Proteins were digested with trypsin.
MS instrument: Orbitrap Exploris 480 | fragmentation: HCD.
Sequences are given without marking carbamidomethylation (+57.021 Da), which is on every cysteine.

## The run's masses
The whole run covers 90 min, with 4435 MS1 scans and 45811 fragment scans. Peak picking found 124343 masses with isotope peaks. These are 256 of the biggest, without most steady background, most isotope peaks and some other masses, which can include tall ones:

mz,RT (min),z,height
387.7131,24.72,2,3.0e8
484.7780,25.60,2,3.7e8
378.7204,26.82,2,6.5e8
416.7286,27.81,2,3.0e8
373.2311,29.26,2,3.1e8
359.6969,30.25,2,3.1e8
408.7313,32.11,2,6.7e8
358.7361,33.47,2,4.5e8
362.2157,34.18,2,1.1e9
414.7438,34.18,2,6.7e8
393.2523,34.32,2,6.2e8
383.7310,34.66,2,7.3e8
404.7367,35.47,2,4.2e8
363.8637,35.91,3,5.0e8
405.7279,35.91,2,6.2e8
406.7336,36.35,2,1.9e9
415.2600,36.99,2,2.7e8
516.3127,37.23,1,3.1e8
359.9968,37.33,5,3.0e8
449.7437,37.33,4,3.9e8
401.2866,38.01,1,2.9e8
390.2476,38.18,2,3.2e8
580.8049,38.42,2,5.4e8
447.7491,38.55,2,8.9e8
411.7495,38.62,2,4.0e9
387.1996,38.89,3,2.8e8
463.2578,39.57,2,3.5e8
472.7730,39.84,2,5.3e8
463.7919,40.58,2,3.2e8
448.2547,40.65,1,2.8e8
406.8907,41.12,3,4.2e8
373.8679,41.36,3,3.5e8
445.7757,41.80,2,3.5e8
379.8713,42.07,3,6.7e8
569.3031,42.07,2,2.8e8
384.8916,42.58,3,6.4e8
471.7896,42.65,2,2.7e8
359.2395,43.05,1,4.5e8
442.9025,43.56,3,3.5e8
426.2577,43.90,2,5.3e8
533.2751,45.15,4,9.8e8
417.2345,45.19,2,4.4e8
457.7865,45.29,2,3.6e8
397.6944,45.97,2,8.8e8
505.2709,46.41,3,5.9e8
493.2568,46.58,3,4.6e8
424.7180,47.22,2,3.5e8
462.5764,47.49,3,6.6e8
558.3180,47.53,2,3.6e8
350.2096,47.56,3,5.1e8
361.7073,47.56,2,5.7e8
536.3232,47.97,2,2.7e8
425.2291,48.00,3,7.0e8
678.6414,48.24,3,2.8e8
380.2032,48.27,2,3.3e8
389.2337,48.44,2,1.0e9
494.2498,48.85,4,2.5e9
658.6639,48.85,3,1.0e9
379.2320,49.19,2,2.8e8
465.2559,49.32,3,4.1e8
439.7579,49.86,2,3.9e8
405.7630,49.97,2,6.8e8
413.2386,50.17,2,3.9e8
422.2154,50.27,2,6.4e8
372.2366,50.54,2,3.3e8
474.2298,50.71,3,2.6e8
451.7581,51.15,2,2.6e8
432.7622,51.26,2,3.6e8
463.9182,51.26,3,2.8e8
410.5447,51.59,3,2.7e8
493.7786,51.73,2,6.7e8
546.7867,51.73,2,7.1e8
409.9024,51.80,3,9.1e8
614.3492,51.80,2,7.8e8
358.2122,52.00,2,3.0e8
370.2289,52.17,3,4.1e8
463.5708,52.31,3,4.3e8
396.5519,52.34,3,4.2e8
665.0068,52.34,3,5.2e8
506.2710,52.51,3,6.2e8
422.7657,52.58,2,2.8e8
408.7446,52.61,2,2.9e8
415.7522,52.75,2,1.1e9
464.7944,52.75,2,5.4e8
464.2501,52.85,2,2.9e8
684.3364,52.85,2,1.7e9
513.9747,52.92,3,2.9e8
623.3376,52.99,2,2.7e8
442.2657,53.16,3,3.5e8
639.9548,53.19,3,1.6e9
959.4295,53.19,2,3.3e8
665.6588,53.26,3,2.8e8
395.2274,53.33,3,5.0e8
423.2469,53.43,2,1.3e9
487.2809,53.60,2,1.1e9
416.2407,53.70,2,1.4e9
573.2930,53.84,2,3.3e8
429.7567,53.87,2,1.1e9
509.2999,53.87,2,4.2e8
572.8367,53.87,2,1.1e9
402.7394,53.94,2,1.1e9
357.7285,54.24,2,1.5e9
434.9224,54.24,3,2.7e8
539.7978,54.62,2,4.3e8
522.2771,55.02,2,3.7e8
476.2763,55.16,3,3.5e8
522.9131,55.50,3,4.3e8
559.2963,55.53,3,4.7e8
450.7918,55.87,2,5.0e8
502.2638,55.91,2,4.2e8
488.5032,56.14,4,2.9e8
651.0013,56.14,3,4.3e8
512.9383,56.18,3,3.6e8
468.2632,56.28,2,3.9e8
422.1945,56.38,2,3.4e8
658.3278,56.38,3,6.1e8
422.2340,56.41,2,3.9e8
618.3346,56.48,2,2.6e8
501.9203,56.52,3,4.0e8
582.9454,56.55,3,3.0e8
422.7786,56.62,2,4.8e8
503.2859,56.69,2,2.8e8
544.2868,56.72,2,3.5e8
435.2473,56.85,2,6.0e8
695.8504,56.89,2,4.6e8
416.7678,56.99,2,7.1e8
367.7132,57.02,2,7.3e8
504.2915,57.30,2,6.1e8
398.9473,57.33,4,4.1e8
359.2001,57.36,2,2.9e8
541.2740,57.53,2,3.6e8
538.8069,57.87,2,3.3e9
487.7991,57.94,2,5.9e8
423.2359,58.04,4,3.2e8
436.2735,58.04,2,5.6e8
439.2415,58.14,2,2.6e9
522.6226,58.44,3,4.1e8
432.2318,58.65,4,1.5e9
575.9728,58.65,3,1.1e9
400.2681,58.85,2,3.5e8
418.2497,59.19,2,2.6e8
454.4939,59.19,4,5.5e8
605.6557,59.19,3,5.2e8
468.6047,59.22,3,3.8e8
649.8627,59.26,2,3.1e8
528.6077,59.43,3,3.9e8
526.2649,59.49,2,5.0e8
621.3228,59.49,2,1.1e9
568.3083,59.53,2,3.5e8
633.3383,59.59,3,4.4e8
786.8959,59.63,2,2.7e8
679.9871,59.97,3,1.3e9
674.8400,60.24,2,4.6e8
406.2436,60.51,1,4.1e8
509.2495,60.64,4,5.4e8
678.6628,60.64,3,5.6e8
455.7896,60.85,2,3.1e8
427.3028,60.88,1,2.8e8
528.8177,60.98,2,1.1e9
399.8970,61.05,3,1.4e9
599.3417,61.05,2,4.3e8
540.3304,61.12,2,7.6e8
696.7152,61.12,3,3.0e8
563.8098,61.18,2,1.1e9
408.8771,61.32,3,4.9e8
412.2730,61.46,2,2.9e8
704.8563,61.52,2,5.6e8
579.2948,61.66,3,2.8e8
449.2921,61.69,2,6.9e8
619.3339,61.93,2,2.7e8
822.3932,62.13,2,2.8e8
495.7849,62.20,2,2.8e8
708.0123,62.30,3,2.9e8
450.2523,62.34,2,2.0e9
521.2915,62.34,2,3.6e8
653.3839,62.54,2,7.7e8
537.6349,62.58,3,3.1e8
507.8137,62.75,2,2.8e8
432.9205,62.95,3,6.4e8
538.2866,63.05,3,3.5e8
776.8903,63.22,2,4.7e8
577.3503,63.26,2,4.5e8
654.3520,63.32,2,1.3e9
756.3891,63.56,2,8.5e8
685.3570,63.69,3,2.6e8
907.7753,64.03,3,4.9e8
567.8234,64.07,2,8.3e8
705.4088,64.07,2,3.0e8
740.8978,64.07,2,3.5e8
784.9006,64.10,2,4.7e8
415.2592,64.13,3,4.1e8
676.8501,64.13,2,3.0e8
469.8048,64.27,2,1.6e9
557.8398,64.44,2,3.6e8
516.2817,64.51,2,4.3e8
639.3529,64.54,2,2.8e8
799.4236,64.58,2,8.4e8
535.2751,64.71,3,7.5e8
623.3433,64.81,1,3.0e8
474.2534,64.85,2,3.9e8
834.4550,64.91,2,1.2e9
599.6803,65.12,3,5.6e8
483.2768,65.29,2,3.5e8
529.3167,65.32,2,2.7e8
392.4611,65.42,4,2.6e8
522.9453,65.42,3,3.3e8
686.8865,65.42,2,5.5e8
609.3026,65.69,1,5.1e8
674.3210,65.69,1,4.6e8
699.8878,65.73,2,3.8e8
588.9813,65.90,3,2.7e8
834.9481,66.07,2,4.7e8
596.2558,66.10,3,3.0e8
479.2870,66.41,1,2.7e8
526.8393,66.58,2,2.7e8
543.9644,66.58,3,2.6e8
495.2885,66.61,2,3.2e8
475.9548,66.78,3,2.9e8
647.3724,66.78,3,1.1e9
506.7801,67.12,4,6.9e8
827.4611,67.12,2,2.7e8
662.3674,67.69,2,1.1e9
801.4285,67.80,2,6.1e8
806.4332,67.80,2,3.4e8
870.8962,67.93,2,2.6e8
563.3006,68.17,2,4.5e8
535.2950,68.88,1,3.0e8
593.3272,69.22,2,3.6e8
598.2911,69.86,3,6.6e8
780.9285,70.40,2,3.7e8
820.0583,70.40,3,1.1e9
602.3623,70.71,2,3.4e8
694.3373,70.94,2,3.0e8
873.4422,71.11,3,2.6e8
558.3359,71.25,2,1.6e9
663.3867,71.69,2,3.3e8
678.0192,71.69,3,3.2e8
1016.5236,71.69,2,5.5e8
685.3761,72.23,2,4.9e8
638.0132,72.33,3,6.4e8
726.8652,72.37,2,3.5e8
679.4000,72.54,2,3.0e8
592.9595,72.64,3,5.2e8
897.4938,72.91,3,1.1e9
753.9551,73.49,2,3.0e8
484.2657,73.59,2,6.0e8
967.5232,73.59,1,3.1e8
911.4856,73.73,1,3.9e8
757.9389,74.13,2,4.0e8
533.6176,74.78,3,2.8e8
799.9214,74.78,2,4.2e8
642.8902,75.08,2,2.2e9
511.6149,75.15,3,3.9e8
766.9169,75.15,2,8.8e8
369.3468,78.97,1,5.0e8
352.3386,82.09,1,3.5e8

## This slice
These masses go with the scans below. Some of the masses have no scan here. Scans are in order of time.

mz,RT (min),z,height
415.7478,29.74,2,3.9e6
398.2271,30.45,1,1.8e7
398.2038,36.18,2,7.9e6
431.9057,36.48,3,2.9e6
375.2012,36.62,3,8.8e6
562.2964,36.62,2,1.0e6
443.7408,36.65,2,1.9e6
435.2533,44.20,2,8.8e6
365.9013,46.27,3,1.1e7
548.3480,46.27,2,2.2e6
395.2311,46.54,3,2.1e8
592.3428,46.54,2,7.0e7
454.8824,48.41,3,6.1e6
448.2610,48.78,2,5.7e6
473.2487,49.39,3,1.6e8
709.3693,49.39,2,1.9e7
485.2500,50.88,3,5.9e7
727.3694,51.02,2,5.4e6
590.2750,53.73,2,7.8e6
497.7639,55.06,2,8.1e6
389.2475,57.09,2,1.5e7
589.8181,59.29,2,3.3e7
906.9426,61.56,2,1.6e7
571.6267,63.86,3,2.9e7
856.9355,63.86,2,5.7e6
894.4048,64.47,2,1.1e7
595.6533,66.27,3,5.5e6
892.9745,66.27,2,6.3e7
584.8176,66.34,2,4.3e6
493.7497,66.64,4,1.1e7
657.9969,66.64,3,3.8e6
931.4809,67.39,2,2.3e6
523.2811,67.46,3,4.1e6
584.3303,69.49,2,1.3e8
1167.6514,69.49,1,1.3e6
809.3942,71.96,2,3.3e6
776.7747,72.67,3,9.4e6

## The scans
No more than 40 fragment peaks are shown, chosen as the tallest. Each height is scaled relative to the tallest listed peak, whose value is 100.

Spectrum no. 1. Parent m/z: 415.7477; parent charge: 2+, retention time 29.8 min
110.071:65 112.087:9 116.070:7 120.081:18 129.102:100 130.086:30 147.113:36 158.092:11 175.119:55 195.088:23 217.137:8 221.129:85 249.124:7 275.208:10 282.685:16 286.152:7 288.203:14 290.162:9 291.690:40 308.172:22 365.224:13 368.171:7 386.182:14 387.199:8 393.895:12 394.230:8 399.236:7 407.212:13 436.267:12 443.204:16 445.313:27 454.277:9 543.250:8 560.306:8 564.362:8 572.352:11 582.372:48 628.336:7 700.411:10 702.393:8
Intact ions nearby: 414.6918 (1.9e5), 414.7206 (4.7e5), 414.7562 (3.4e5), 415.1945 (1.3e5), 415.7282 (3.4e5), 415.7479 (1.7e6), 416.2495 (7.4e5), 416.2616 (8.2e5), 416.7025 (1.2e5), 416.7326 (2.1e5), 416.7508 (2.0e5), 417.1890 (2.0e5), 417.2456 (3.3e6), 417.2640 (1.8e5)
Explained peaks: imm H at 110.071, imm F at 120.081, y1-H2O at 129.102, y1-NH3 at 130.086, y1 at 147.113, HG internal at 195.088, a2 at 221.129, b2 at 249.124, y2 at 275.208, y5^2 at 291.690, HGI internal at 308.172, y6^2 at 365.224, b3-H2O at 368.171, b3 at 386.182, HGIK internal at 436.267, b4 at 443.204, y4 at 445.313, y5 at 582.372
Shortlist:
* TFHGIKK, confident, 99%

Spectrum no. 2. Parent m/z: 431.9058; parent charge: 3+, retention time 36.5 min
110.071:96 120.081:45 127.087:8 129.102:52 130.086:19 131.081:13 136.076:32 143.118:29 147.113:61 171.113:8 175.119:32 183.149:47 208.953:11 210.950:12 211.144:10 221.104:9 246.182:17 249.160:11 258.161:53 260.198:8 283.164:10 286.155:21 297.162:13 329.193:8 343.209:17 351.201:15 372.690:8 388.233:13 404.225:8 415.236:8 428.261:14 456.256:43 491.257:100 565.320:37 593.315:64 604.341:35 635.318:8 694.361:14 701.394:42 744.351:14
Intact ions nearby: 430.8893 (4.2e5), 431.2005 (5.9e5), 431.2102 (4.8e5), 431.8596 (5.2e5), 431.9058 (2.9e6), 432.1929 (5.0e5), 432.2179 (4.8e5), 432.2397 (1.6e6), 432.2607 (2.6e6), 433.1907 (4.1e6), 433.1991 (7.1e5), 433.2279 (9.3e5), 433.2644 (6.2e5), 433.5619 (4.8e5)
Explained peaks: imm H at 110.071, y1 at 175.119, PI-CO internal at 183.149, PI internal at 211.144, b5^2 at 297.162, y7^2 at 351.201, y4 at 404.225, a4 at 428.261, b4 at 456.256, y5 at 491.257, a5 at 565.320, b5 at 593.315, y6 at 604.341, y7 at 701.394
Shortlist:
* RDIAHPISSAAR, confident, 99%

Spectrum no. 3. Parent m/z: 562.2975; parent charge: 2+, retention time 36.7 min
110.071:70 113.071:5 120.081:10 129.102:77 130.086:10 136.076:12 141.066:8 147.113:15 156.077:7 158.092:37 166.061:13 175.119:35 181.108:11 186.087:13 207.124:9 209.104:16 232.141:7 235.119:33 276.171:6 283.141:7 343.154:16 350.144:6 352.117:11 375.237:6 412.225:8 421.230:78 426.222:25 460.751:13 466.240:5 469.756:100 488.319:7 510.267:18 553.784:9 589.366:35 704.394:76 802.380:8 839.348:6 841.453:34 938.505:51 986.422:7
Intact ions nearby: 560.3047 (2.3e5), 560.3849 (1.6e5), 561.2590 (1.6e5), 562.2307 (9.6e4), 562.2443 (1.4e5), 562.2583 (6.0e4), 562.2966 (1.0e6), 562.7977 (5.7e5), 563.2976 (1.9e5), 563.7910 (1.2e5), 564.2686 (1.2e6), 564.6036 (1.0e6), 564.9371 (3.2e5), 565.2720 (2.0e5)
Explained peaks: imm H at 110.071, a2 at 158.092, y1 at 175.119, b2 at 186.087, PH-CO internal at 207.124, PH internal at 235.119, b3 at 283.141, PHD internal at 350.144, y3 at 375.237, y7-H2O^2 at 412.225, y7^2 at 421.230, y8-H2O^2 at 460.751, b9-H2O^2 at 466.240, y8^2 at 469.756, y4 at 488.319, precursor-NH3^2 at 553.784, y5 at 589.366, y6 at 704.394, y7 at 841.453, y8 at 938.505
Shortlist:
* NAPHDTLVTR, confident, 99%

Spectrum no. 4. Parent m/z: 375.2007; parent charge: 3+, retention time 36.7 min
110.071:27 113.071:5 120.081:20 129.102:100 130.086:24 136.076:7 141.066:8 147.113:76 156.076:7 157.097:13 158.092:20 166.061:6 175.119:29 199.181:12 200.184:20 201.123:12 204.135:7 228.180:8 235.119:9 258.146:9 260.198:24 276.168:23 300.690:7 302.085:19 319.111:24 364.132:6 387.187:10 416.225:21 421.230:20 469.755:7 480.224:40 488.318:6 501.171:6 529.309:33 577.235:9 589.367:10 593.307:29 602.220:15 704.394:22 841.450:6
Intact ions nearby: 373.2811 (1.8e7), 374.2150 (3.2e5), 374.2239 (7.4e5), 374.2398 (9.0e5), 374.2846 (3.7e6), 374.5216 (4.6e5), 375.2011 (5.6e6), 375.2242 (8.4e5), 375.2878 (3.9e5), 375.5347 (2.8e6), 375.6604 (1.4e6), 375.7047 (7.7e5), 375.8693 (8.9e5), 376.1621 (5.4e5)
Same neutral mass as scan 3, in a different charge state and at about the same time. The peaks in common include that scan's y1, y4, y5, y6, y7, y7^2 and y8^2.
Explained peaks: imm H at 110.071, a2 at 158.092, y1 at 175.119, y2 at 276.168, y7^2 at 421.230, y8^2 at 469.755, y4 at 488.318, y5 at 589.367, y6 at 704.394, y7 at 841.450
Shortlist:
* NAPHDTLVTR, confident, 99%

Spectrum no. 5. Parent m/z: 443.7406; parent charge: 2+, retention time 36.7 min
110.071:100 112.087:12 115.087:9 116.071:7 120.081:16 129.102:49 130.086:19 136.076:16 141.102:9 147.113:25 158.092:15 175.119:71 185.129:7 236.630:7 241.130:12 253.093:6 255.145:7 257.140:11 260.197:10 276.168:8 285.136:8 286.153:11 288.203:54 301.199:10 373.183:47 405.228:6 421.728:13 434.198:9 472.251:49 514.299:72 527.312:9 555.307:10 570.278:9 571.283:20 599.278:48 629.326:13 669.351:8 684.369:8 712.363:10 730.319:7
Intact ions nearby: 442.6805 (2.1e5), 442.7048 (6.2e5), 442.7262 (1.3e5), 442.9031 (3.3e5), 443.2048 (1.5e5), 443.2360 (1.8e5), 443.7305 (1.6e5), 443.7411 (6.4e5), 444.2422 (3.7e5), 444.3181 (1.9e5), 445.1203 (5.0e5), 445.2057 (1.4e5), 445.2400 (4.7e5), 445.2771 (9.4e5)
Explained peaks: imm R-NH3 at 112.087, y1-NH3 at 158.092, y1 at 175.119, b2-NH3 at 241.130, y2 at 288.203, b3 at 373.183, y4 at 514.299, a5 at 571.283, b5 at 599.278, y5 at 629.326, a6 at 684.369, b6 at 712.363
Shortlist:
* TRDPELR, fairly confident, 90%

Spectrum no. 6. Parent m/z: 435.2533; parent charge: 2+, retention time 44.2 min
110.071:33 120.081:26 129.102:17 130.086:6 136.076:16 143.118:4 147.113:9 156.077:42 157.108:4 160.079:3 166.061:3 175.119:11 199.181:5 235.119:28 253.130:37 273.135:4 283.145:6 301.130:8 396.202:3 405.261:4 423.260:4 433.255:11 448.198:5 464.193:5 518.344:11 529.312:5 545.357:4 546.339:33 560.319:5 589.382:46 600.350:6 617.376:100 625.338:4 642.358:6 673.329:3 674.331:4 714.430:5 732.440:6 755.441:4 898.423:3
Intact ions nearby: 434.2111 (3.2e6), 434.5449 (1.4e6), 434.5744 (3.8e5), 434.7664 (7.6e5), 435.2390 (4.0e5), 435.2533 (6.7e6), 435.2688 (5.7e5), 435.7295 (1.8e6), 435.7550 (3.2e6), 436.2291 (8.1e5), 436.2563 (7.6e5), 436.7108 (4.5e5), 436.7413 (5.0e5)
Explained peaks: imm H at 110.071, imm Y at 136.076, y1 at 156.077, y2-H2O at 235.119, y2 at 253.130, a3 at 405.261, b3 at 433.255, a4 at 518.344, b4-NH3 at 529.312, b4 at 546.339, a5 at 589.382, b5-NH3 at 600.350, b5 at 617.376, b6 at 714.430
Shortlist:
* RYILAPH, fairly confident, 95%

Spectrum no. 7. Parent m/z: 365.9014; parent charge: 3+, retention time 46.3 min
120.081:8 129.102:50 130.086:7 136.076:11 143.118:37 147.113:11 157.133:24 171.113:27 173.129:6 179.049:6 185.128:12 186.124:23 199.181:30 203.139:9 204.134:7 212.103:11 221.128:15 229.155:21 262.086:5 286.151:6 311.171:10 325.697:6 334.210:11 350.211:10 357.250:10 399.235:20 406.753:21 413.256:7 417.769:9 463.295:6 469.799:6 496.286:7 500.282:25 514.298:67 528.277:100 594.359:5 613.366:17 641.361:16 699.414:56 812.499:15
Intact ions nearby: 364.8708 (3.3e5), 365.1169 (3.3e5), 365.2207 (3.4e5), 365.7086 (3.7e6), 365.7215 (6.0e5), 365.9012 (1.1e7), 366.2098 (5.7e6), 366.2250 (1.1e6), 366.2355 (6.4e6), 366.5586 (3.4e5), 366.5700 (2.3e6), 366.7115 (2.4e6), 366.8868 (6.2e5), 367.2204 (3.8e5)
Explained peaks: y1-H2O at 129.102, y1-NH3 at 130.086, a2 at 143.118, y1 at 147.113, b2 at 171.113, y2-H2O at 186.124, y2 at 204.134, PNV internal at 311.171, y7^2 at 350.211, y4-H2O at 399.235, y8^2 at 406.753, y9^2 at 463.295, y5 at 514.298, y7 at 699.414, y8 at 812.499
Shortlist:
* VALIGKPNVGK, confident, 99%

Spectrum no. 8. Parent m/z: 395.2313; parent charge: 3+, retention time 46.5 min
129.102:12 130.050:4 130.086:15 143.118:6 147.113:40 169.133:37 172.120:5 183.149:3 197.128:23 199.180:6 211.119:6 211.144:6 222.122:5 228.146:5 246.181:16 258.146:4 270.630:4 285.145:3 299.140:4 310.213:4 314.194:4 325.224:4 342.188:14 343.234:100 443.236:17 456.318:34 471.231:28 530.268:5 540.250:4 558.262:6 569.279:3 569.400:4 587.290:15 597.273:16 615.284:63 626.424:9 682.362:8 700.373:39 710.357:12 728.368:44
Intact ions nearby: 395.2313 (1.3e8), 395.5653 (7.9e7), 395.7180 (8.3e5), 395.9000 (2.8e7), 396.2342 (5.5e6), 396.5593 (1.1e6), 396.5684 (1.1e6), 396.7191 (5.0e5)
Explained peaks: y1-H2O at 129.102, y1-NH3 at 130.086, y1 at 147.113, PV-CO internal at 169.133, y3^2 at 172.120, IP-CO internal at 183.149, PV internal at 197.128, b2-NH3 at 211.119, IP internal at 211.144, b2 at 228.146, y2 at 246.181, SGL internal at 258.146, b6-H2O^2 at 270.630, b7-H2O^2 at 299.140, IPV internal at 310.213, a4 at 314.194, y3-H2O at 325.224, b4 at 342.188, y3 at 343.234, a5 at 443.236, y4 at 456.318, b5 at 471.231, a6 at 530.268, b6-H2O at 540.250, b6 at 558.262, y5 at 569.400, a7 at 587.290, b7-H2O at 597.273, b7 at 615.284, y6 at 626.424, a8 at 700.373, b8-H2O at 710.357, b8 at 728.368
Shortlist:
* ARGGESGLIPVK, confident, 99%

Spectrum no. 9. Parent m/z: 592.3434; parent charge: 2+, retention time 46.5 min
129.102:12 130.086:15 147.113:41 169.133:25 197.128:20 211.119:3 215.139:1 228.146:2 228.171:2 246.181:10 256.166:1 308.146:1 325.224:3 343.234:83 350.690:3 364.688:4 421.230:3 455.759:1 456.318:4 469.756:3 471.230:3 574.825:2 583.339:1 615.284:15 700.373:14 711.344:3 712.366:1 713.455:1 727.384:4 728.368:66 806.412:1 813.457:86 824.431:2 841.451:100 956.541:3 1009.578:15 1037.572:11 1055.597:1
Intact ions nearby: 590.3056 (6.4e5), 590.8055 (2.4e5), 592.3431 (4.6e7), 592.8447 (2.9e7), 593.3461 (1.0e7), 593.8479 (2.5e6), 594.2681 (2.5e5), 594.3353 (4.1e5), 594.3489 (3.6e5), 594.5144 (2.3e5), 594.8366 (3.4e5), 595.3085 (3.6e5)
The same neutral mass as scan 8, in a different charge state and at about the same time. The peaks in common include that scan's b2, b5, b7, b8, y1, y2, y3 and y4.
Explained peaks: y1-H2O at 129.102, y1-NH3 at 130.086, y1 at 147.113, PV-CO internal at 169.133, PV internal at 197.128, b2-NH3 at 211.119, b2 at 228.146, y2-H2O at 228.171, y2 at 246.181, b7^2 at 308.146, y3-H2O at 325.224, y3 at 343.234, b8^2 at 364.688, b9^2 at 421.230, y4 at 456.318, b10^2 at 469.756, b5 at 471.230, precursor-H2O^2 at 583.339, b7 at 615.284, a8 at 700.373, b8-NH3 at 711.344, y7 at 713.455, b8 at 728.368, a9 at 813.457, b9-NH3 at 824.431, b9 at 841.451, y10 at 956.541, a11 at 1009.578, b11 at 1037.572
Shortlist:
* ARGGESGLIPVK, confident, 99%

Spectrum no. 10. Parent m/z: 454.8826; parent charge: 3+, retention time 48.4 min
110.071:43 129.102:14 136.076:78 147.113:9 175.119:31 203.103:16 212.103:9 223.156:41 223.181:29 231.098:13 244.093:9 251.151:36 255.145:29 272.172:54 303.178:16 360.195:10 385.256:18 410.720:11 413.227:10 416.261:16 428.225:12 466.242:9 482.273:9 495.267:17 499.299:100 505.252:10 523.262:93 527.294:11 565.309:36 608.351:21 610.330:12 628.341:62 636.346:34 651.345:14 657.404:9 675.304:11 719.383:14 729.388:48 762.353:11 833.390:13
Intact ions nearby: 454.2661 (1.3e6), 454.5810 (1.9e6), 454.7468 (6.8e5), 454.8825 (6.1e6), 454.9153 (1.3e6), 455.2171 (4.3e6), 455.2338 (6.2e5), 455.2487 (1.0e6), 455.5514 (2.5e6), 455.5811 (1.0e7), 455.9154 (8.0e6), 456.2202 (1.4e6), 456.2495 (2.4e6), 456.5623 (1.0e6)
Explained peaks: imm H at 110.071, y1-H2O at 129.102, imm Y at 136.076, y1 at 147.113, y3-H2O at 413.227, y5 at 675.304
Shortlist:
* YPNEALDEHFK, tentative, 60%

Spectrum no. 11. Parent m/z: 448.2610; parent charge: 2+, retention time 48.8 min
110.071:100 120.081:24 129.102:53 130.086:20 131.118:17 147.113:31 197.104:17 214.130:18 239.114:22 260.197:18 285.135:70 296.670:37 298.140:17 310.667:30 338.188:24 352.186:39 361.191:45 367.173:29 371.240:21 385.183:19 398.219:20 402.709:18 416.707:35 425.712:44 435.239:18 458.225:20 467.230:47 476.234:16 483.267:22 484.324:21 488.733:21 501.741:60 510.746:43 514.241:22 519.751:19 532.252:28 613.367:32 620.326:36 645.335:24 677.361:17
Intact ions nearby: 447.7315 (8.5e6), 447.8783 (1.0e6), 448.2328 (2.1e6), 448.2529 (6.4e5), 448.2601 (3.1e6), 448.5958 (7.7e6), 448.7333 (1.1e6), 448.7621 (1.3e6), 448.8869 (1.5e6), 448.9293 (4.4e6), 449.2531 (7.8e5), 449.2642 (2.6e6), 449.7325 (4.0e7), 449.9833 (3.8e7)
Explained peaks: none made
Shortlist: unassigned

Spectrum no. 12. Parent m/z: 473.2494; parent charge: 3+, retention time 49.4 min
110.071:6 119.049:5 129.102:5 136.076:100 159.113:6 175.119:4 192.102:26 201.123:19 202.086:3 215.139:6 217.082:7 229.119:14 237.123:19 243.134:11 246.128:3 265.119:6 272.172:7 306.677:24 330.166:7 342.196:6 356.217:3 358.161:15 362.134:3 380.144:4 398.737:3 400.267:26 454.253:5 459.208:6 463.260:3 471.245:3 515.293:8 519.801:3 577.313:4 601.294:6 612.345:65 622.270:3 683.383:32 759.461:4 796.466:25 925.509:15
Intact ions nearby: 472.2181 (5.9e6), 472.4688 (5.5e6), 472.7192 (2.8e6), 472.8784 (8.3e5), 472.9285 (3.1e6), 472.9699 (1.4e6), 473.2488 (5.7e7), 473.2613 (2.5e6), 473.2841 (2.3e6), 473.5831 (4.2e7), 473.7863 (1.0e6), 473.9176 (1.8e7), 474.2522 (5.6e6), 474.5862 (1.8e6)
Explained peaks: imm Y at 136.076, y1 at 175.119, DL-CO internal at 201.123, LE-CO internal at 215.139, TD internal at 217.082, DL internal at 229.119, a2 at 237.123, LE internal at 243.134, b2 at 265.119, y2 at 272.172, y5^2 at 306.677, TDL internal at 330.166, y6^2 at 342.196, LEL internal at 356.217, DLE internal at 358.161, b3-H2O at 362.134, b3 at 380.144, y7^2 at 398.737, y3 at 400.267, y8-H2O^2 at 454.253, TDLE internal at 459.208, y8^2 at 463.260, DLEL internal at 471.245, y4 at 515.293, y9^2 at 519.801, y10^2 at 577.313, y5 at 612.345, b5 at 622.270, y6 at 683.383, y7 at 796.466, y8 at 925.509
Shortlist:
* YTDLELAPDKPR, confident, 99%

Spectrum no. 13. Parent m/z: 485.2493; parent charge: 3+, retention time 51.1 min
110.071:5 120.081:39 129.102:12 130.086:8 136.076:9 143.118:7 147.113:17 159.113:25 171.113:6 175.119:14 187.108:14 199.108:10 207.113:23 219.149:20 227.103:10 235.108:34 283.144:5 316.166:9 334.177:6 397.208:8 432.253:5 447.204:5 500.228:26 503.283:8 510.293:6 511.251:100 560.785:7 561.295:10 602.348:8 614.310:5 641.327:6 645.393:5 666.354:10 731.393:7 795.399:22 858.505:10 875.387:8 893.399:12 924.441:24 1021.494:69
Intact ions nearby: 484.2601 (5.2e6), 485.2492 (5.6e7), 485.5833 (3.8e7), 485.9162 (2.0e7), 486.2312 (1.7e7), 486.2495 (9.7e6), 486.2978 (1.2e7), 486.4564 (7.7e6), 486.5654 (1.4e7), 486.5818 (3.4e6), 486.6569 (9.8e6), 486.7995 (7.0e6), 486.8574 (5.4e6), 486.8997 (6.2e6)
Explained peaks: imm F at 120.081, y1-H2O at 129.102, y1-NH3 at 130.086, imm Y at 136.076, y1 at 147.113, a2 at 159.113, b2 at 187.108, PE-CO internal at 199.108, SF-CO internal at 207.113, PE internal at 227.103, SF internal at 235.108, b3-H2O at 316.166, b3 at 334.177, y8^2 at 511.251, y9^2 at 560.785, b6-H2O at 641.327, y5 at 666.354, y6 at 795.399, y7 at 924.441, y8 at 1021.494
Shortlist:
* VSFVPEEYRAEK, confident, 99%
Further peaks fit a co-eluting peptide: RPMDPQEVADGLK (3+), giving b4 at 500.228, y5 at 503.283, y6 at 602.348, y7 at 731.393

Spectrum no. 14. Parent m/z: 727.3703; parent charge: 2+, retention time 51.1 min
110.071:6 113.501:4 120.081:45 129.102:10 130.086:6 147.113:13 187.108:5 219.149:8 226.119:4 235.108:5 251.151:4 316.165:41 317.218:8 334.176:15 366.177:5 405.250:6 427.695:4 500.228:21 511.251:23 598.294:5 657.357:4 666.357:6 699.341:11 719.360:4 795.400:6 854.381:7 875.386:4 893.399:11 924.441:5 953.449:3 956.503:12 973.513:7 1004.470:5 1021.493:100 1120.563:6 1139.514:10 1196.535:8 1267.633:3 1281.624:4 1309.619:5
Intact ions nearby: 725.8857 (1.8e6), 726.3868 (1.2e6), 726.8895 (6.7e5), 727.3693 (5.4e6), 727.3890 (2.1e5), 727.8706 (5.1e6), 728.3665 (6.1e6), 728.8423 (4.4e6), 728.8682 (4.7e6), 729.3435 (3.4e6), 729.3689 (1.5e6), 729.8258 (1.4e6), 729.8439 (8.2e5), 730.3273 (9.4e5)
The same neutral mass as scan 13, at another charge and at about the same time. Recurring here: scan 13's b2, b3, y1, y5, y6, y7, y8 and y8^2.
Explained peaks: imm F at 120.081, y1-H2O at 129.102, y1-NH3 at 130.086, y1 at 147.113, b2 at 187.108, SF internal at 235.108, b3-H2O at 316.165, b3 at 334.176, y8^2 at 511.251, y5 at 666.357, y6 at 795.400, y7 at 924.441, y8-NH3 at 1004.470, y8 at 1021.493, y9 at 1120.563, y10 at 1267.633
Shortlist:
* VSFVPEEYRAEK, confident, 99%
Further peaks fit a co-eluting peptide: RPMDPQEVADGLK (2+), giving y3 at 317.218, b4 at 500.228, b7 at 854.381, b8 at 953.449, y9 at 956.503, b10 at 1139.514, b11 at 1196.535, b12 at 1309.619

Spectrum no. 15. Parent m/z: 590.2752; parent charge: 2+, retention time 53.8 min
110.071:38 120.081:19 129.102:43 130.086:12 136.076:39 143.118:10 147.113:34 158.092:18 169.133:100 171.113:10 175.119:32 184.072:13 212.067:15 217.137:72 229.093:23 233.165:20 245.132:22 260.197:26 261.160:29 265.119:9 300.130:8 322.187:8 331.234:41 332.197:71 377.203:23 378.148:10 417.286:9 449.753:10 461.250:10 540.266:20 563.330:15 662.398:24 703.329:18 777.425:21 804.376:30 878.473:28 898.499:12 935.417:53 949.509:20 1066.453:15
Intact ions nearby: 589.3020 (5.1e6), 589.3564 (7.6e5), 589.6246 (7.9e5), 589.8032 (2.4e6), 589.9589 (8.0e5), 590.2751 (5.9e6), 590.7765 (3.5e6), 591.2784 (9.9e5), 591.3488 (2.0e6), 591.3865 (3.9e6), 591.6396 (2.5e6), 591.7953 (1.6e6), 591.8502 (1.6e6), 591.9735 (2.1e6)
Explained peaks: y1-H2O at 129.102, y1-NH3 at 130.086, imm Y at 136.076, y1 at 147.113, a2 at 217.137, b2 at 245.132, y3 at 377.203, y4 at 540.266, y5 at 703.329, y6 at 804.376, y7 at 935.417, y8 at 1066.453
Shortlist:
* LMMTYYTEK, confident, 99%

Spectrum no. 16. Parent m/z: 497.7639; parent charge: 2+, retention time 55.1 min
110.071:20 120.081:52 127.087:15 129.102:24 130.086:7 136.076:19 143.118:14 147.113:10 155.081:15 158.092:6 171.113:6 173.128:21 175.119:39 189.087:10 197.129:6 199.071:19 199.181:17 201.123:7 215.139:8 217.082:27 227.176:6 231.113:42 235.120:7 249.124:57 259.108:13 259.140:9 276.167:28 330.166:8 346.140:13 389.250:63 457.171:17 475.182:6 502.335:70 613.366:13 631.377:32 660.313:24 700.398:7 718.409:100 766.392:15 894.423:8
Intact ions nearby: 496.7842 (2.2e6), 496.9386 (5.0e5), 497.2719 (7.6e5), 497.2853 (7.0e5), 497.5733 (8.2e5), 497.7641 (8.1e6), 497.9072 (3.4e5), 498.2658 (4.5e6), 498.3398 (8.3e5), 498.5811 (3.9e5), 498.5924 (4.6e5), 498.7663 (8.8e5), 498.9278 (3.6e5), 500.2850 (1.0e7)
Explained peaks: imm F at 120.081, y1-NH3 at 158.092, y1 at 175.119, SE-CO internal at 189.087, LT-H2O internal at 197.129, SE-H2O internal at 199.071, IL-CO internal at 199.181, LT internal at 215.139, SE internal at 217.082, IL internal at 227.176, a2 at 249.124, b2-H2O at 259.108, y2-NH3 at 259.140, y2 at 276.167, SEI internal at 330.166, b3-H2O at 346.140, y3 at 389.250, b4-H2O at 475.182, y4 at 502.335, y5-H2O at 613.366, y5 at 631.377, y6-H2O at 700.398, y6 at 718.409
Shortlist:
* EFSEILTR, confident, 99%

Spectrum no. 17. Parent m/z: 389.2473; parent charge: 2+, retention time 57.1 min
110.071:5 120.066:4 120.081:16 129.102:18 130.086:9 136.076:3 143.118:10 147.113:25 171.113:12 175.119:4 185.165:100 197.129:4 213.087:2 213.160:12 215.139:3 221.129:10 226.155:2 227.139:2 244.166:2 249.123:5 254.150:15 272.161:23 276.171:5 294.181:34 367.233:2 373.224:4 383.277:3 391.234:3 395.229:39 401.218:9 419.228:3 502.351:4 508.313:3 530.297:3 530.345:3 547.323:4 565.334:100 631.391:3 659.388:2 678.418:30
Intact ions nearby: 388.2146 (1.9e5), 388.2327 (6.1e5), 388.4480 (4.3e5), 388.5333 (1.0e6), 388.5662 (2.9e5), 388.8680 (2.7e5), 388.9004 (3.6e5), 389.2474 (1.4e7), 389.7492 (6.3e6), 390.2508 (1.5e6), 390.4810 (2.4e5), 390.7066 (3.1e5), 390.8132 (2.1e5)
Explained peaks: imm F at 120.081, y1-H2O at 129.102, y1-NH3 at 130.086, IG-CO internal at 143.118, y1 at 147.113, IG internal at 171.113, a2 at 185.165, IT-H2O internal at 197.129, b2 at 213.160, IT internal at 215.139, TF-CO internal at 221.129, TF internal at 249.123, GIT-H2O internal at 254.150, GIT internal at 272.161, y2-H2O at 276.171, y2 at 294.181, y3 at 395.229, GITF internal at 419.228, y4 at 508.313, y5-H2O at 547.323, y5 at 565.334, y6 at 678.418
Shortlist:
* VIGITFK, confident, 99%

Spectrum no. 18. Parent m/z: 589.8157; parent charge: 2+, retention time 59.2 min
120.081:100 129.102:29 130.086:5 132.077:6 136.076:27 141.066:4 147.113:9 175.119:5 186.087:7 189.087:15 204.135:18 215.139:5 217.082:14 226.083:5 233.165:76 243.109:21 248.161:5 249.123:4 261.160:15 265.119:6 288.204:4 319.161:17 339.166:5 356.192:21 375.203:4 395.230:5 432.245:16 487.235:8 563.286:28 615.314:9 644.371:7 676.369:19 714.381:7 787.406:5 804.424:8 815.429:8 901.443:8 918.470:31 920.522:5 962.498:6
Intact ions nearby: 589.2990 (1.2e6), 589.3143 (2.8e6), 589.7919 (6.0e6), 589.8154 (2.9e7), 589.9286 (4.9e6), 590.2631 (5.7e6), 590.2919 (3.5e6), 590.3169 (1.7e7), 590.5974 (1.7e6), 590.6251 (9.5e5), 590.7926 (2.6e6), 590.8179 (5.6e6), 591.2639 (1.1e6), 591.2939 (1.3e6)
Explained peaks: imm F at 120.081, y1-H2O at 129.102, y1-NH3 at 130.086, y1 at 147.113, y2 at 204.135, a2 at 233.165, NQ internal at 243.109, b2 at 261.160, y3 at 319.161, INQ internal at 356.192, b3 at 375.203, y4 at 432.245, NQIM internal at 487.235, y5 at 563.286, y6 at 676.369, y7-NH3 at 787.406, y7 at 804.424, y8-NH3 at 901.443, y8 at 918.470
Shortlist:
* FINQIMLDGK, confident, 99%

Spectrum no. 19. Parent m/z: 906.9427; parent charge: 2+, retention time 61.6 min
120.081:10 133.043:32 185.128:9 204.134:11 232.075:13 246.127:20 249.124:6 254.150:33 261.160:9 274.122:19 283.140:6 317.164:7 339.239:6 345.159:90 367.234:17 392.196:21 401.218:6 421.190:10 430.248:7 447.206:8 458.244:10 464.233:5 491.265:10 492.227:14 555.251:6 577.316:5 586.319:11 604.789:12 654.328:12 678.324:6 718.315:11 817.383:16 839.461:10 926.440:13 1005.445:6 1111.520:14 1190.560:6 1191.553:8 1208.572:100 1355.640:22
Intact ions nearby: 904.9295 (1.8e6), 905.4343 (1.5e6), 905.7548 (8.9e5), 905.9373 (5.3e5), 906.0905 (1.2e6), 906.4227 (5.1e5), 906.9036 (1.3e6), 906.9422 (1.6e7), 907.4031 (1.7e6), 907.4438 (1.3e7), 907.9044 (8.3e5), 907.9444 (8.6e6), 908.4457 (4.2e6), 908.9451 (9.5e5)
Explained peaks: imm F at 120.081, imm C(cam) at 133.043, b2 at 185.128, y2 at 204.134, AC internal at 232.075, CI-CO internal at 246.127, IF internal at 261.160, CI internal at 274.122, PGQ internal at 283.140, a3 at 317.164, b3 at 345.159, y4 at 392.196, CIF internal at 421.190, a4 at 430.248, b4 at 458.244, y5 at 491.265, ACIF internal at 492.227, PGQGSQ internal at 555.251, y12^2 at 604.789, y6 at 654.328, y13^2 at 678.324, y9 at 926.440, y11 at 1111.520, y12-H2O at 1190.560, y12-NH3 at 1191.553, y12 at 1208.572, y13 at 1355.640
Shortlist:
* IACIFPGQGSQYVGMGK, confident, 99%

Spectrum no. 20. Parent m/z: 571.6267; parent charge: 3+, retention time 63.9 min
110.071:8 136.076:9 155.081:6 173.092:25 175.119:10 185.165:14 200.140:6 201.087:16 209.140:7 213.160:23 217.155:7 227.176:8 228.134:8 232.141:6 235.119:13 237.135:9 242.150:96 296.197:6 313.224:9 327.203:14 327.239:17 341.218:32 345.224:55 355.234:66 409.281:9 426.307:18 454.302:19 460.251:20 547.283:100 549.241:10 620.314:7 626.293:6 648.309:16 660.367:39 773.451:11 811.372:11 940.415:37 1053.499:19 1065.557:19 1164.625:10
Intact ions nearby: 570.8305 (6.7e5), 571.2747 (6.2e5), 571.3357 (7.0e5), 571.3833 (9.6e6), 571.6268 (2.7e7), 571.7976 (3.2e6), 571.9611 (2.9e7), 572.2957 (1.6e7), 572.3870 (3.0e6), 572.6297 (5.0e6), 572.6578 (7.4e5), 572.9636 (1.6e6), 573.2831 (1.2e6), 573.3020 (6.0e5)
Explained peaks: imm H at 110.071, imm Y at 136.076, a2 at 173.092, y1 at 175.119, b2 at 201.087, HV-CO internal at 209.140, LL internal at 227.176, y2 at 232.141, PH internal at 235.119, HV internal at 237.135, y3 at 345.224, y4 at 460.251, y5 at 547.283, b5 at 549.241, a6 at 620.314, PHVYE internal at 626.293, b6 at 648.309, y6 at 660.367, y7 at 773.451, b7 at 811.372, b8 at 940.415, b9 at 1053.499, y9 at 1065.557, y10 at 1164.625
Shortlist:
* AENPHVYELLSDLGR, confident, 99%

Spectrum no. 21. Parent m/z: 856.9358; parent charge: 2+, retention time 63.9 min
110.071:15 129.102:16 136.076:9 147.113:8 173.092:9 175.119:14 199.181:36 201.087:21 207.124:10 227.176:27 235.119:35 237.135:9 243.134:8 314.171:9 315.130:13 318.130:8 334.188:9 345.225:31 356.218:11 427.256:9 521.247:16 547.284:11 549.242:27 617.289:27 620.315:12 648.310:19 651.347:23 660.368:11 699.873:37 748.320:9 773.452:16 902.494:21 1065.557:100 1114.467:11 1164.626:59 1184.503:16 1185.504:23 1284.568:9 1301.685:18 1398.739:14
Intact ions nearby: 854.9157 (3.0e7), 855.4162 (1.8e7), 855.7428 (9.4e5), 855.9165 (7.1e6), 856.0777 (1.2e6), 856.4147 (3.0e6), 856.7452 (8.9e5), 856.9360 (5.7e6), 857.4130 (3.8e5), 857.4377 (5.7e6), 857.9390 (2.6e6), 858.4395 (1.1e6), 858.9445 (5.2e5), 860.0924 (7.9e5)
Same neutral mass as scan 20, in a different charge state and at about the same time. The peaks in common include that scan's b6, y1, y3, y5, y6, y7, y9 and y10.
Explained peaks: imm H at 110.071, imm Y at 136.076, a2 at 173.092, y1 at 175.119, LL-CO internal at 199.181, b2 at 201.087, PH-CO internal at 207.124, LL internal at 227.176, PH internal at 235.119, HV internal at 237.135, EL internal at 243.134, b3 at 315.130, PHV internal at 334.188, y3 at 345.225, ELL internal at 356.218, a5 at 521.247, y5 at 547.284, b5 at 549.242, a6 at 620.315, b6 at 648.310, y11^2 at 651.347, y6 at 660.368, y12^2 at 699.873, y7 at 773.452, y8 at 902.494, y9 at 1065.557, y10 at 1164.626, y11 at 1301.685, y12 at 1398.739
Shortlist:
* AENPHVYELLSDLGR, confident, 99%

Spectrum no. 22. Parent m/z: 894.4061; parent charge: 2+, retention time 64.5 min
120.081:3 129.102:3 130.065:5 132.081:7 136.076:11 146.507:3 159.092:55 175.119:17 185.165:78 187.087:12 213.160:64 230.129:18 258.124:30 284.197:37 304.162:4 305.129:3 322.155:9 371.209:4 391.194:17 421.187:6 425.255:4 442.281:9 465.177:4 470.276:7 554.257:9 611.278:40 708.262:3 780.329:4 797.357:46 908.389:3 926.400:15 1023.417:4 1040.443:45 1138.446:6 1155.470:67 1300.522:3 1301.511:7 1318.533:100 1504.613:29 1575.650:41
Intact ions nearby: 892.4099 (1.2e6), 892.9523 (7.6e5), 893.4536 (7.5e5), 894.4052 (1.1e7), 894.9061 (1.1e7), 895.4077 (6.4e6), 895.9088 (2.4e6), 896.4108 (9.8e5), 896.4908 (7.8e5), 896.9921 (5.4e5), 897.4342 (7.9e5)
Explained peaks: imm Y at 136.076, imm W at 159.092, y1 at 175.119, a2 at 185.165, b2 at 213.160, AW-CO internal at 230.129, AW internal at 258.124, b3 at 284.197, y2 at 304.162, IAW internal at 371.209, y3 at 391.194, AWY internal at 421.187, a4 at 442.281, WYD internal at 465.177, b4 at 470.276, y4 at 554.257, y5 at 611.278, y6-NH3 at 780.329, y6 at 797.357, y7-H2O at 908.389, y7 at 926.400, y8-NH3 at 1023.417, y8 at 1040.443, y9-NH3 at 1138.446, y9 at 1155.470, y10-H2O at 1300.522, y10-NH3 at 1301.511, y10 at 1318.533, y11 at 1504.613, y12 at 1575.650
Shortlist:
* VIAWYDNEWGYSER, confident, 99%

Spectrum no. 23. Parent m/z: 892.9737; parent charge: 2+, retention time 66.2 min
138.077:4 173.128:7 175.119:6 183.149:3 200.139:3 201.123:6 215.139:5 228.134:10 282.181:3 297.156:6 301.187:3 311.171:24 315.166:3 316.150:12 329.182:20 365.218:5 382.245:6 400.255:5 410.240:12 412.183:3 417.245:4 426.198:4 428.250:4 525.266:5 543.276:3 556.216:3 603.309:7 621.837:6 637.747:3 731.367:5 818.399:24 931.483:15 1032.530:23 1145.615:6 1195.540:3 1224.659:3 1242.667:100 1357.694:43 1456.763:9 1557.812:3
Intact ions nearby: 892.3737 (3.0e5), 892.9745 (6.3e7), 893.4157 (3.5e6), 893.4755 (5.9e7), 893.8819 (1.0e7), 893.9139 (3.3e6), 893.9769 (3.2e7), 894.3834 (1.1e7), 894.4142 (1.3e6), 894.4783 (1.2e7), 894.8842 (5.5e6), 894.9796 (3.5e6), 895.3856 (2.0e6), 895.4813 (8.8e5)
Explained peaks: TV-CO internal at 173.128, y1 at 175.119, a3 at 200.139, TV internal at 201.123, IT internal at 215.139, b3 at 228.134, a4 at 301.187, b4-H2O at 311.171, TVD internal at 316.150, b4 at 329.182, a5 at 400.255, b5-H2O at 410.240, y3 at 417.245, b5 at 428.250, b6-H2O at 525.266, b6 at 543.276, y5 at 603.309, y11^2 at 621.837, y6 at 731.367, y7 at 818.399, y8 at 931.483, y9 at 1032.530, y10 at 1145.615, y11-H2O at 1224.659, y11 at 1242.667, y12 at 1357.694, y13 at 1456.763, y14 at 1557.812
Shortlist:
* GGITVDPLTLSQGELER, confident, 99%

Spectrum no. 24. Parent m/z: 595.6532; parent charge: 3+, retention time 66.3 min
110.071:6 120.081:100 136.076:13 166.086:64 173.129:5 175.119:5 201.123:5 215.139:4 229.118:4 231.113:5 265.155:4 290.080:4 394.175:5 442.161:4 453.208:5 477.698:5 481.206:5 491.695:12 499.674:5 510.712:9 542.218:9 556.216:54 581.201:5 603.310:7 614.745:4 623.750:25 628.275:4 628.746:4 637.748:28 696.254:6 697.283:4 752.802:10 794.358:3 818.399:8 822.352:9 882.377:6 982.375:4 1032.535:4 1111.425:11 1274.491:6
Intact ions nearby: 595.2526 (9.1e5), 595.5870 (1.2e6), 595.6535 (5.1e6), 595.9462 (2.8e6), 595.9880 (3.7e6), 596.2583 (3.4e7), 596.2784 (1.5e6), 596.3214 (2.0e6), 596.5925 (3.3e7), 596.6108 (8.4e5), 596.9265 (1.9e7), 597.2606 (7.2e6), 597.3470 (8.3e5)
The same neutral mass as scan 23, in a different charge state and at about the same time. Recurring here: scan 23's y1, y5, y7 and y9.
Explained peaks: y1 at 175.119, y5 at 603.310, y7 at 818.399, y9 at 1032.535
Shortlist:
* GGITVDPLTLSQGELER, fairly confident, 90%

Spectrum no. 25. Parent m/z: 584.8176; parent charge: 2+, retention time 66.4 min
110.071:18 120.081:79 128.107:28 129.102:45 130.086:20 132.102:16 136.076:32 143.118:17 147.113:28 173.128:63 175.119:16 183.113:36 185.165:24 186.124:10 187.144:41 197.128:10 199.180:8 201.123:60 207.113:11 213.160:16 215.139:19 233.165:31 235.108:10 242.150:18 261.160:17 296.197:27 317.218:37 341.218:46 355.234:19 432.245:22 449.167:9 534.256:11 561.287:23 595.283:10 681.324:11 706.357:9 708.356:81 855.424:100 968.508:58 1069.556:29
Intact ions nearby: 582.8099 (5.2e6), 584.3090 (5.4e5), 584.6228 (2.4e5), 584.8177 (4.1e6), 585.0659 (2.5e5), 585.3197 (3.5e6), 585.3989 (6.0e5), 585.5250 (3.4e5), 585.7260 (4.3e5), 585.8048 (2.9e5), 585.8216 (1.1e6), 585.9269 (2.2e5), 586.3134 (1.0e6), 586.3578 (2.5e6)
Explained peaks: imm F at 120.081, y1-H2O at 129.102, y1-NH3 at 130.086, y1 at 147.113, a2 at 173.128, b2-H2O at 183.113, TL-CO internal at 187.144, TL-H2O internal at 197.128, b2 at 201.123, TL internal at 215.139, LF-CO internal at 233.165, LF internal at 261.160, b3-H2O at 296.197, y3 at 317.218, y4 at 432.245, FEDG internal at 449.167, y5 at 561.287, y6 at 708.356, y7 at 855.424, y8 at 968.508, y9 at 1069.556
Shortlist:
* VTLFFEDGIK, confident, 99%

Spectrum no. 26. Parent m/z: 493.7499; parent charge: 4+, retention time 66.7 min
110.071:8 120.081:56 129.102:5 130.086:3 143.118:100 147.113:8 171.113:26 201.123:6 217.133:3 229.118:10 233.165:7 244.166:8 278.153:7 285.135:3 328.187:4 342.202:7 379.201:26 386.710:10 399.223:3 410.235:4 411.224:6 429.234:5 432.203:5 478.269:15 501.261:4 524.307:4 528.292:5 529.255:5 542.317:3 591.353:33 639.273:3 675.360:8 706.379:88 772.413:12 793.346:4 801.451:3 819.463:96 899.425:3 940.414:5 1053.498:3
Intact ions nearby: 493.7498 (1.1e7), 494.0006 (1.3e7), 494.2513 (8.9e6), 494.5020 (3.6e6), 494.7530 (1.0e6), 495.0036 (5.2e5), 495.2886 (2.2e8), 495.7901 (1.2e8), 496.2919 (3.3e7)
Explained peaks: imm H at 110.071, imm F at 120.081, y1-H2O at 129.102, y1-NH3 at 130.086, y1 at 147.113, a2 at 233.165, y2 at 244.166, y6^2 at 386.710, FFH internal at 432.203, y4 at 528.292, PFFH internal at 529.255, y5 at 675.360, y6 at 772.413, b8 at 899.425, b10 at 1053.498
Shortlist:
* LFSLHDEGPGFPFFHPK, fairly confident, 90%

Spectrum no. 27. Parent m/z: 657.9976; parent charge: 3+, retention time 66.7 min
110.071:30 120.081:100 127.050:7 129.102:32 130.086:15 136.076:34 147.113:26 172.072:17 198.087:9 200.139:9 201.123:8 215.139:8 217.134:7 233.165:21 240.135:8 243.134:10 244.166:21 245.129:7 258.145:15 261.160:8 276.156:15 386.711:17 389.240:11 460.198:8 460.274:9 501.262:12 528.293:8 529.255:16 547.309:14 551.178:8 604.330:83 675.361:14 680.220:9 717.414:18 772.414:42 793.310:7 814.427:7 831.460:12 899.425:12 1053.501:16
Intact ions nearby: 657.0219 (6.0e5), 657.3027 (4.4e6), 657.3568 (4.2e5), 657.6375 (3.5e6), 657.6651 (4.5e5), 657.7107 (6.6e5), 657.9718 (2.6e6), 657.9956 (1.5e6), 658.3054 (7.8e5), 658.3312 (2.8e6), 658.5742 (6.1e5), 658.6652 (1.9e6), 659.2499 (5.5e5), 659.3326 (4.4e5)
The same neutral mass as scan 26, at another charge and at about the same time. Recurring here: that scan's b8, b10, y1, y2, y4, y5, y6 and y6^2.
Explained peaks: imm H at 110.071, imm F at 120.081, y1-H2O at 129.102, y1-NH3 at 130.086, y1 at 147.113, SL internal at 201.123, FP-CO internal at 217.134, a2 at 233.165, y2 at 244.166, FP internal at 245.129, b2 at 261.160, y6^2 at 386.711, y4 at 528.293, PFFH internal at 529.255, y5 at 675.361, y6 at 772.414, b8 at 899.425, b10 at 1053.501
Shortlist:
* LFSLHDEGPGFPFFHPK, confident, 99%

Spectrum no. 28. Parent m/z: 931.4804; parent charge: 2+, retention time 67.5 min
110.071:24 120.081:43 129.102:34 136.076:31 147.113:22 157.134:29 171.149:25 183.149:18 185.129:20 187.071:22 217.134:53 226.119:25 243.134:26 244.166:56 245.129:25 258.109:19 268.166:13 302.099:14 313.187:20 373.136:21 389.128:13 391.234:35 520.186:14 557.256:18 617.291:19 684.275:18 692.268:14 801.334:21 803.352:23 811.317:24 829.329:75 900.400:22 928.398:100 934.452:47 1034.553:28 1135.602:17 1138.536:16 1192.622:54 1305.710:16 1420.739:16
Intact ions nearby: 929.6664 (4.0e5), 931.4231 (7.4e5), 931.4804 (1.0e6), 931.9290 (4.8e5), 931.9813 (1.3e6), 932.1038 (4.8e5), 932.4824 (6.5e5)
Explained peaks: imm F at 120.081, y1-H2O at 129.102, y1 at 147.113, a2 at 157.134, b2 at 185.129, y2 at 244.166, b3 at 313.187, QED internal at 373.136, y3 at 391.234, b5 at 557.256, y10 at 1034.553, y11 at 1135.602, y12 at 1192.622, y13 at 1305.710, y14 at 1420.739
Shortlist:
* ALQEDLGTGDLSSAIFPK, confident, 99%

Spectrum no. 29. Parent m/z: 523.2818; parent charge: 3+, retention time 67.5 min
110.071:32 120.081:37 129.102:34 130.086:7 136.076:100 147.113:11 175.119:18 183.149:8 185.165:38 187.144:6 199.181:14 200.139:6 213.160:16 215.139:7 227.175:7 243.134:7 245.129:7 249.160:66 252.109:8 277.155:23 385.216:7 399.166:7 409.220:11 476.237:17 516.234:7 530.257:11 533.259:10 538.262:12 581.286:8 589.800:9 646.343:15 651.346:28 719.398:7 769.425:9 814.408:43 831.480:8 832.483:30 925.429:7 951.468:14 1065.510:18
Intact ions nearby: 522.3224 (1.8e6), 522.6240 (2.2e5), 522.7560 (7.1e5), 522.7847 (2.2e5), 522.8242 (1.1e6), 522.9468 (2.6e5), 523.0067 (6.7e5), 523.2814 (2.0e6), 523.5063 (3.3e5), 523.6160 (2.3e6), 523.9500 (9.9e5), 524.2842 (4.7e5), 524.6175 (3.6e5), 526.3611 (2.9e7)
Explained peaks: imm H at 110.071, imm F at 120.081, imm Y at 136.076, y1 at 175.119, LL-CO internal at 199.181, LE-CO internal at 215.139, LL internal at 227.175, LE internal at 243.134, a2 at 249.160, NH internal at 252.109, b2 at 277.155, y3 at 409.220, y7^2 at 476.237, y8^2 at 533.259, y4 at 538.262, y9-NH3^2 at 581.286, y9^2 at 589.800, y10^2 at 646.343, y5 at 651.346, y6 at 814.408, y7 at 951.468, y8 at 1065.510
Shortlist:
* LYLLNHYLESFR, confident, 99%

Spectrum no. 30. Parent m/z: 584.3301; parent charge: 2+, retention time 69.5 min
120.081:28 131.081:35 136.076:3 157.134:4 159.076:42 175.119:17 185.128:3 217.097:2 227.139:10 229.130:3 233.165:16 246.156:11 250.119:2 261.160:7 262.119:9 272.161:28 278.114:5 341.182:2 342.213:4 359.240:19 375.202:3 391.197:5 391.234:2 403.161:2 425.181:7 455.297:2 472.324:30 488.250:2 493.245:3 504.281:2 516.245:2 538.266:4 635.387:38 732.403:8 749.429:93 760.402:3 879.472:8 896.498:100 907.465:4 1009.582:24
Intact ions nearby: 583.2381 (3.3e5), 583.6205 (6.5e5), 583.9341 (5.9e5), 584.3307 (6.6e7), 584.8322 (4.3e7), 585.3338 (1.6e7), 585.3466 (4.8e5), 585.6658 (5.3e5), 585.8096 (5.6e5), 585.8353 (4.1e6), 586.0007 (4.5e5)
Explained peaks: imm F at 120.081, a2 at 131.081, imm Y at 136.076, AL-CO internal at 157.134, b2 at 159.076, y1 at 175.119, AL internal at 185.128, y2-NH3 at 229.130, LF-CO internal at 233.165, y2 at 246.156, NY-CO internal at 250.119, LF internal at 261.160, FN internal at 262.119, b3 at 272.161, NY internal at 278.114, y3-NH3 at 342.213, y3 at 359.240, LFN internal at 375.202, NYL internal at 391.197, FNY internal at 425.181, y4-NH3 at 455.297, y4 at 472.324, NYLL internal at 504.281, b5-NH3 at 516.245, LFNY internal at 538.266, y5 at 635.387, y6-NH3 at 732.403, y6 at 749.429, y7-NH3 at 879.472, y7 at 896.498, y8 at 1009.582
Shortlist:
* SALFNYLLAR, confident, 99%

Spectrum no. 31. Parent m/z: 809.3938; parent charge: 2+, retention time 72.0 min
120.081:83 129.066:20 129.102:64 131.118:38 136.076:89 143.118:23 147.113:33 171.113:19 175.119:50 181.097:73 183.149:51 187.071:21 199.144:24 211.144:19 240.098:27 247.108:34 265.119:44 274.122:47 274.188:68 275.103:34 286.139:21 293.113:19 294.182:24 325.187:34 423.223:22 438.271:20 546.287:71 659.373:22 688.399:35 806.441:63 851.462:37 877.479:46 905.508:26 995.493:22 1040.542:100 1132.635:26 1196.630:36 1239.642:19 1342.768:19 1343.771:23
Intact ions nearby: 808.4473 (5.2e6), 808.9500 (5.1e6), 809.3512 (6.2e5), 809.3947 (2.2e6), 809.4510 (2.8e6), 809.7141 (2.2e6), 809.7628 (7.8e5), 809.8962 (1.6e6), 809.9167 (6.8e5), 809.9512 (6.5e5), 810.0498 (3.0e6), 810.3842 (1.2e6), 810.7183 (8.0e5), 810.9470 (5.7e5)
Explained peaks: imm F at 120.081, imm Y at 136.076, y1 at 175.119, a2 at 265.119, b2-H2O at 275.103, EGV internal at 286.139, b2 at 293.113, y6 at 806.441, y7 at 877.479, y8 at 1040.542, y10 at 1196.630
Shortlist:
* EYEGVYAEIFELR, confident, 99%
Further peaks fit a co-eluting peptide: LCPINLVFLPSSQK (2+), giving y1 at 147.113, b2 at 274.122, y5 at 546.287, y6 at 659.373, y8 at 905.508, y10 at 1132.635, y12 at 1342.768

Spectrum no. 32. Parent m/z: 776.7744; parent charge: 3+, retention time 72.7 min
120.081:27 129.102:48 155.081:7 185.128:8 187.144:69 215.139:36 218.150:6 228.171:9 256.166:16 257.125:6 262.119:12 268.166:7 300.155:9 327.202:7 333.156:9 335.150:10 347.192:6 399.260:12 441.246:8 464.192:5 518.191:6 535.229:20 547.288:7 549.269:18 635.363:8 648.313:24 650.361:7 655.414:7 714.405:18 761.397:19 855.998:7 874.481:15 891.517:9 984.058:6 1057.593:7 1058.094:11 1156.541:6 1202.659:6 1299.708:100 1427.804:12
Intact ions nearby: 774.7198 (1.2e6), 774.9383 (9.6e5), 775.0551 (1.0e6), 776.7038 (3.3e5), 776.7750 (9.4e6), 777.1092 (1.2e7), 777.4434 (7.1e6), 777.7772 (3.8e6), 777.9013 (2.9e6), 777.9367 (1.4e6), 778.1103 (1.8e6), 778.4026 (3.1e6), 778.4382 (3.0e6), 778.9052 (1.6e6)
Explained peaks: imm F at 120.081, PG internal at 155.081, AL internal at 185.128, a2 at 187.144, b2 at 215.139, VK internal at 228.171, AAL internal at 256.166, NAA internal at 257.125, FN internal at 262.119, AALA internal at 327.202, FNA internal at 333.156, y2 at 335.150, y3 at 464.192, y4 at 535.229, b5 at 547.288, y5 at 648.313, y12^2 at 650.361, y13^2 at 714.405, y6 at 761.397, y16^2 at 855.998, y7 at 874.481, y17^2 at 891.517, y19^2 at 984.058, y20^2 at 1057.593, y20^2 13C at 1058.094, y11 at 1202.659, y12 at 1299.708, y13 at 1427.804
Shortlist:
* TLFNAALAVKPGGTILLLAECR, confident, 99%

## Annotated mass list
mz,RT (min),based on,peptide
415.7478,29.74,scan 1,TFHGIKK
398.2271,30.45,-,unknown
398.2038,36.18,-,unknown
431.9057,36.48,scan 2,RDIAHPISSAAR
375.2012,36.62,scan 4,NAPHDTLVTR
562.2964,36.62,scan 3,NAPHDTLVTR
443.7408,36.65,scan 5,TRDPELR
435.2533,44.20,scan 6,RYILAPH
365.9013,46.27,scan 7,VALIGKPNVGK
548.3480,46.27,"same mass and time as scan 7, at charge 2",VALIGKPNVGK
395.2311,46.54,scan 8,ARGGESGLIPVK
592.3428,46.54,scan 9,ARGGESGLIPVK
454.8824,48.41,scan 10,YPNEALDEHFK (uncertain)
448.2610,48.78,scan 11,unknown
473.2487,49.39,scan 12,YTDLELAPDKPR
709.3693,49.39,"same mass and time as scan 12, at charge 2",YTDLELAPDKPR
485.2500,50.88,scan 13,VSFVPEEYRAEK
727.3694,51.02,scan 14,VSFVPEEYRAEK
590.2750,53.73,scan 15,LMMTYYTEK
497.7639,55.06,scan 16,EFSEILTR
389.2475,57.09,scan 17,VIGITFK
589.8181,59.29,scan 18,FINQIMLDGK
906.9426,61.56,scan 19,IACIFPGQGSQYVGMGK
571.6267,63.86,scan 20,AENPHVYELLSDLGR
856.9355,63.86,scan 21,AENPHVYELLSDLGR
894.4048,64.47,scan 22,VIAWYDNEWGYSER
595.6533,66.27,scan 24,GGITVDPLTLSQGELER
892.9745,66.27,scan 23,GGITVDPLTLSQGELER
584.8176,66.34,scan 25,VTLFFEDGIK
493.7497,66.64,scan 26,LFSLHDEGPGFPFFHPK
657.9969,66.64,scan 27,LFSLHDEGPGFPFFHPK
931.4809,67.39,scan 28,ALQEDLGTGDLSSAIFPK
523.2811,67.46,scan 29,LYLLNHYLESFR
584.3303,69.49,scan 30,SALFNYLLAR
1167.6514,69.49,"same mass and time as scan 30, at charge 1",SALFNYLLAR
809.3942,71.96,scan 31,EYEGVYAEIFELR
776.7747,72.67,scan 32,TLFNAALAVKPGGTILLLAECR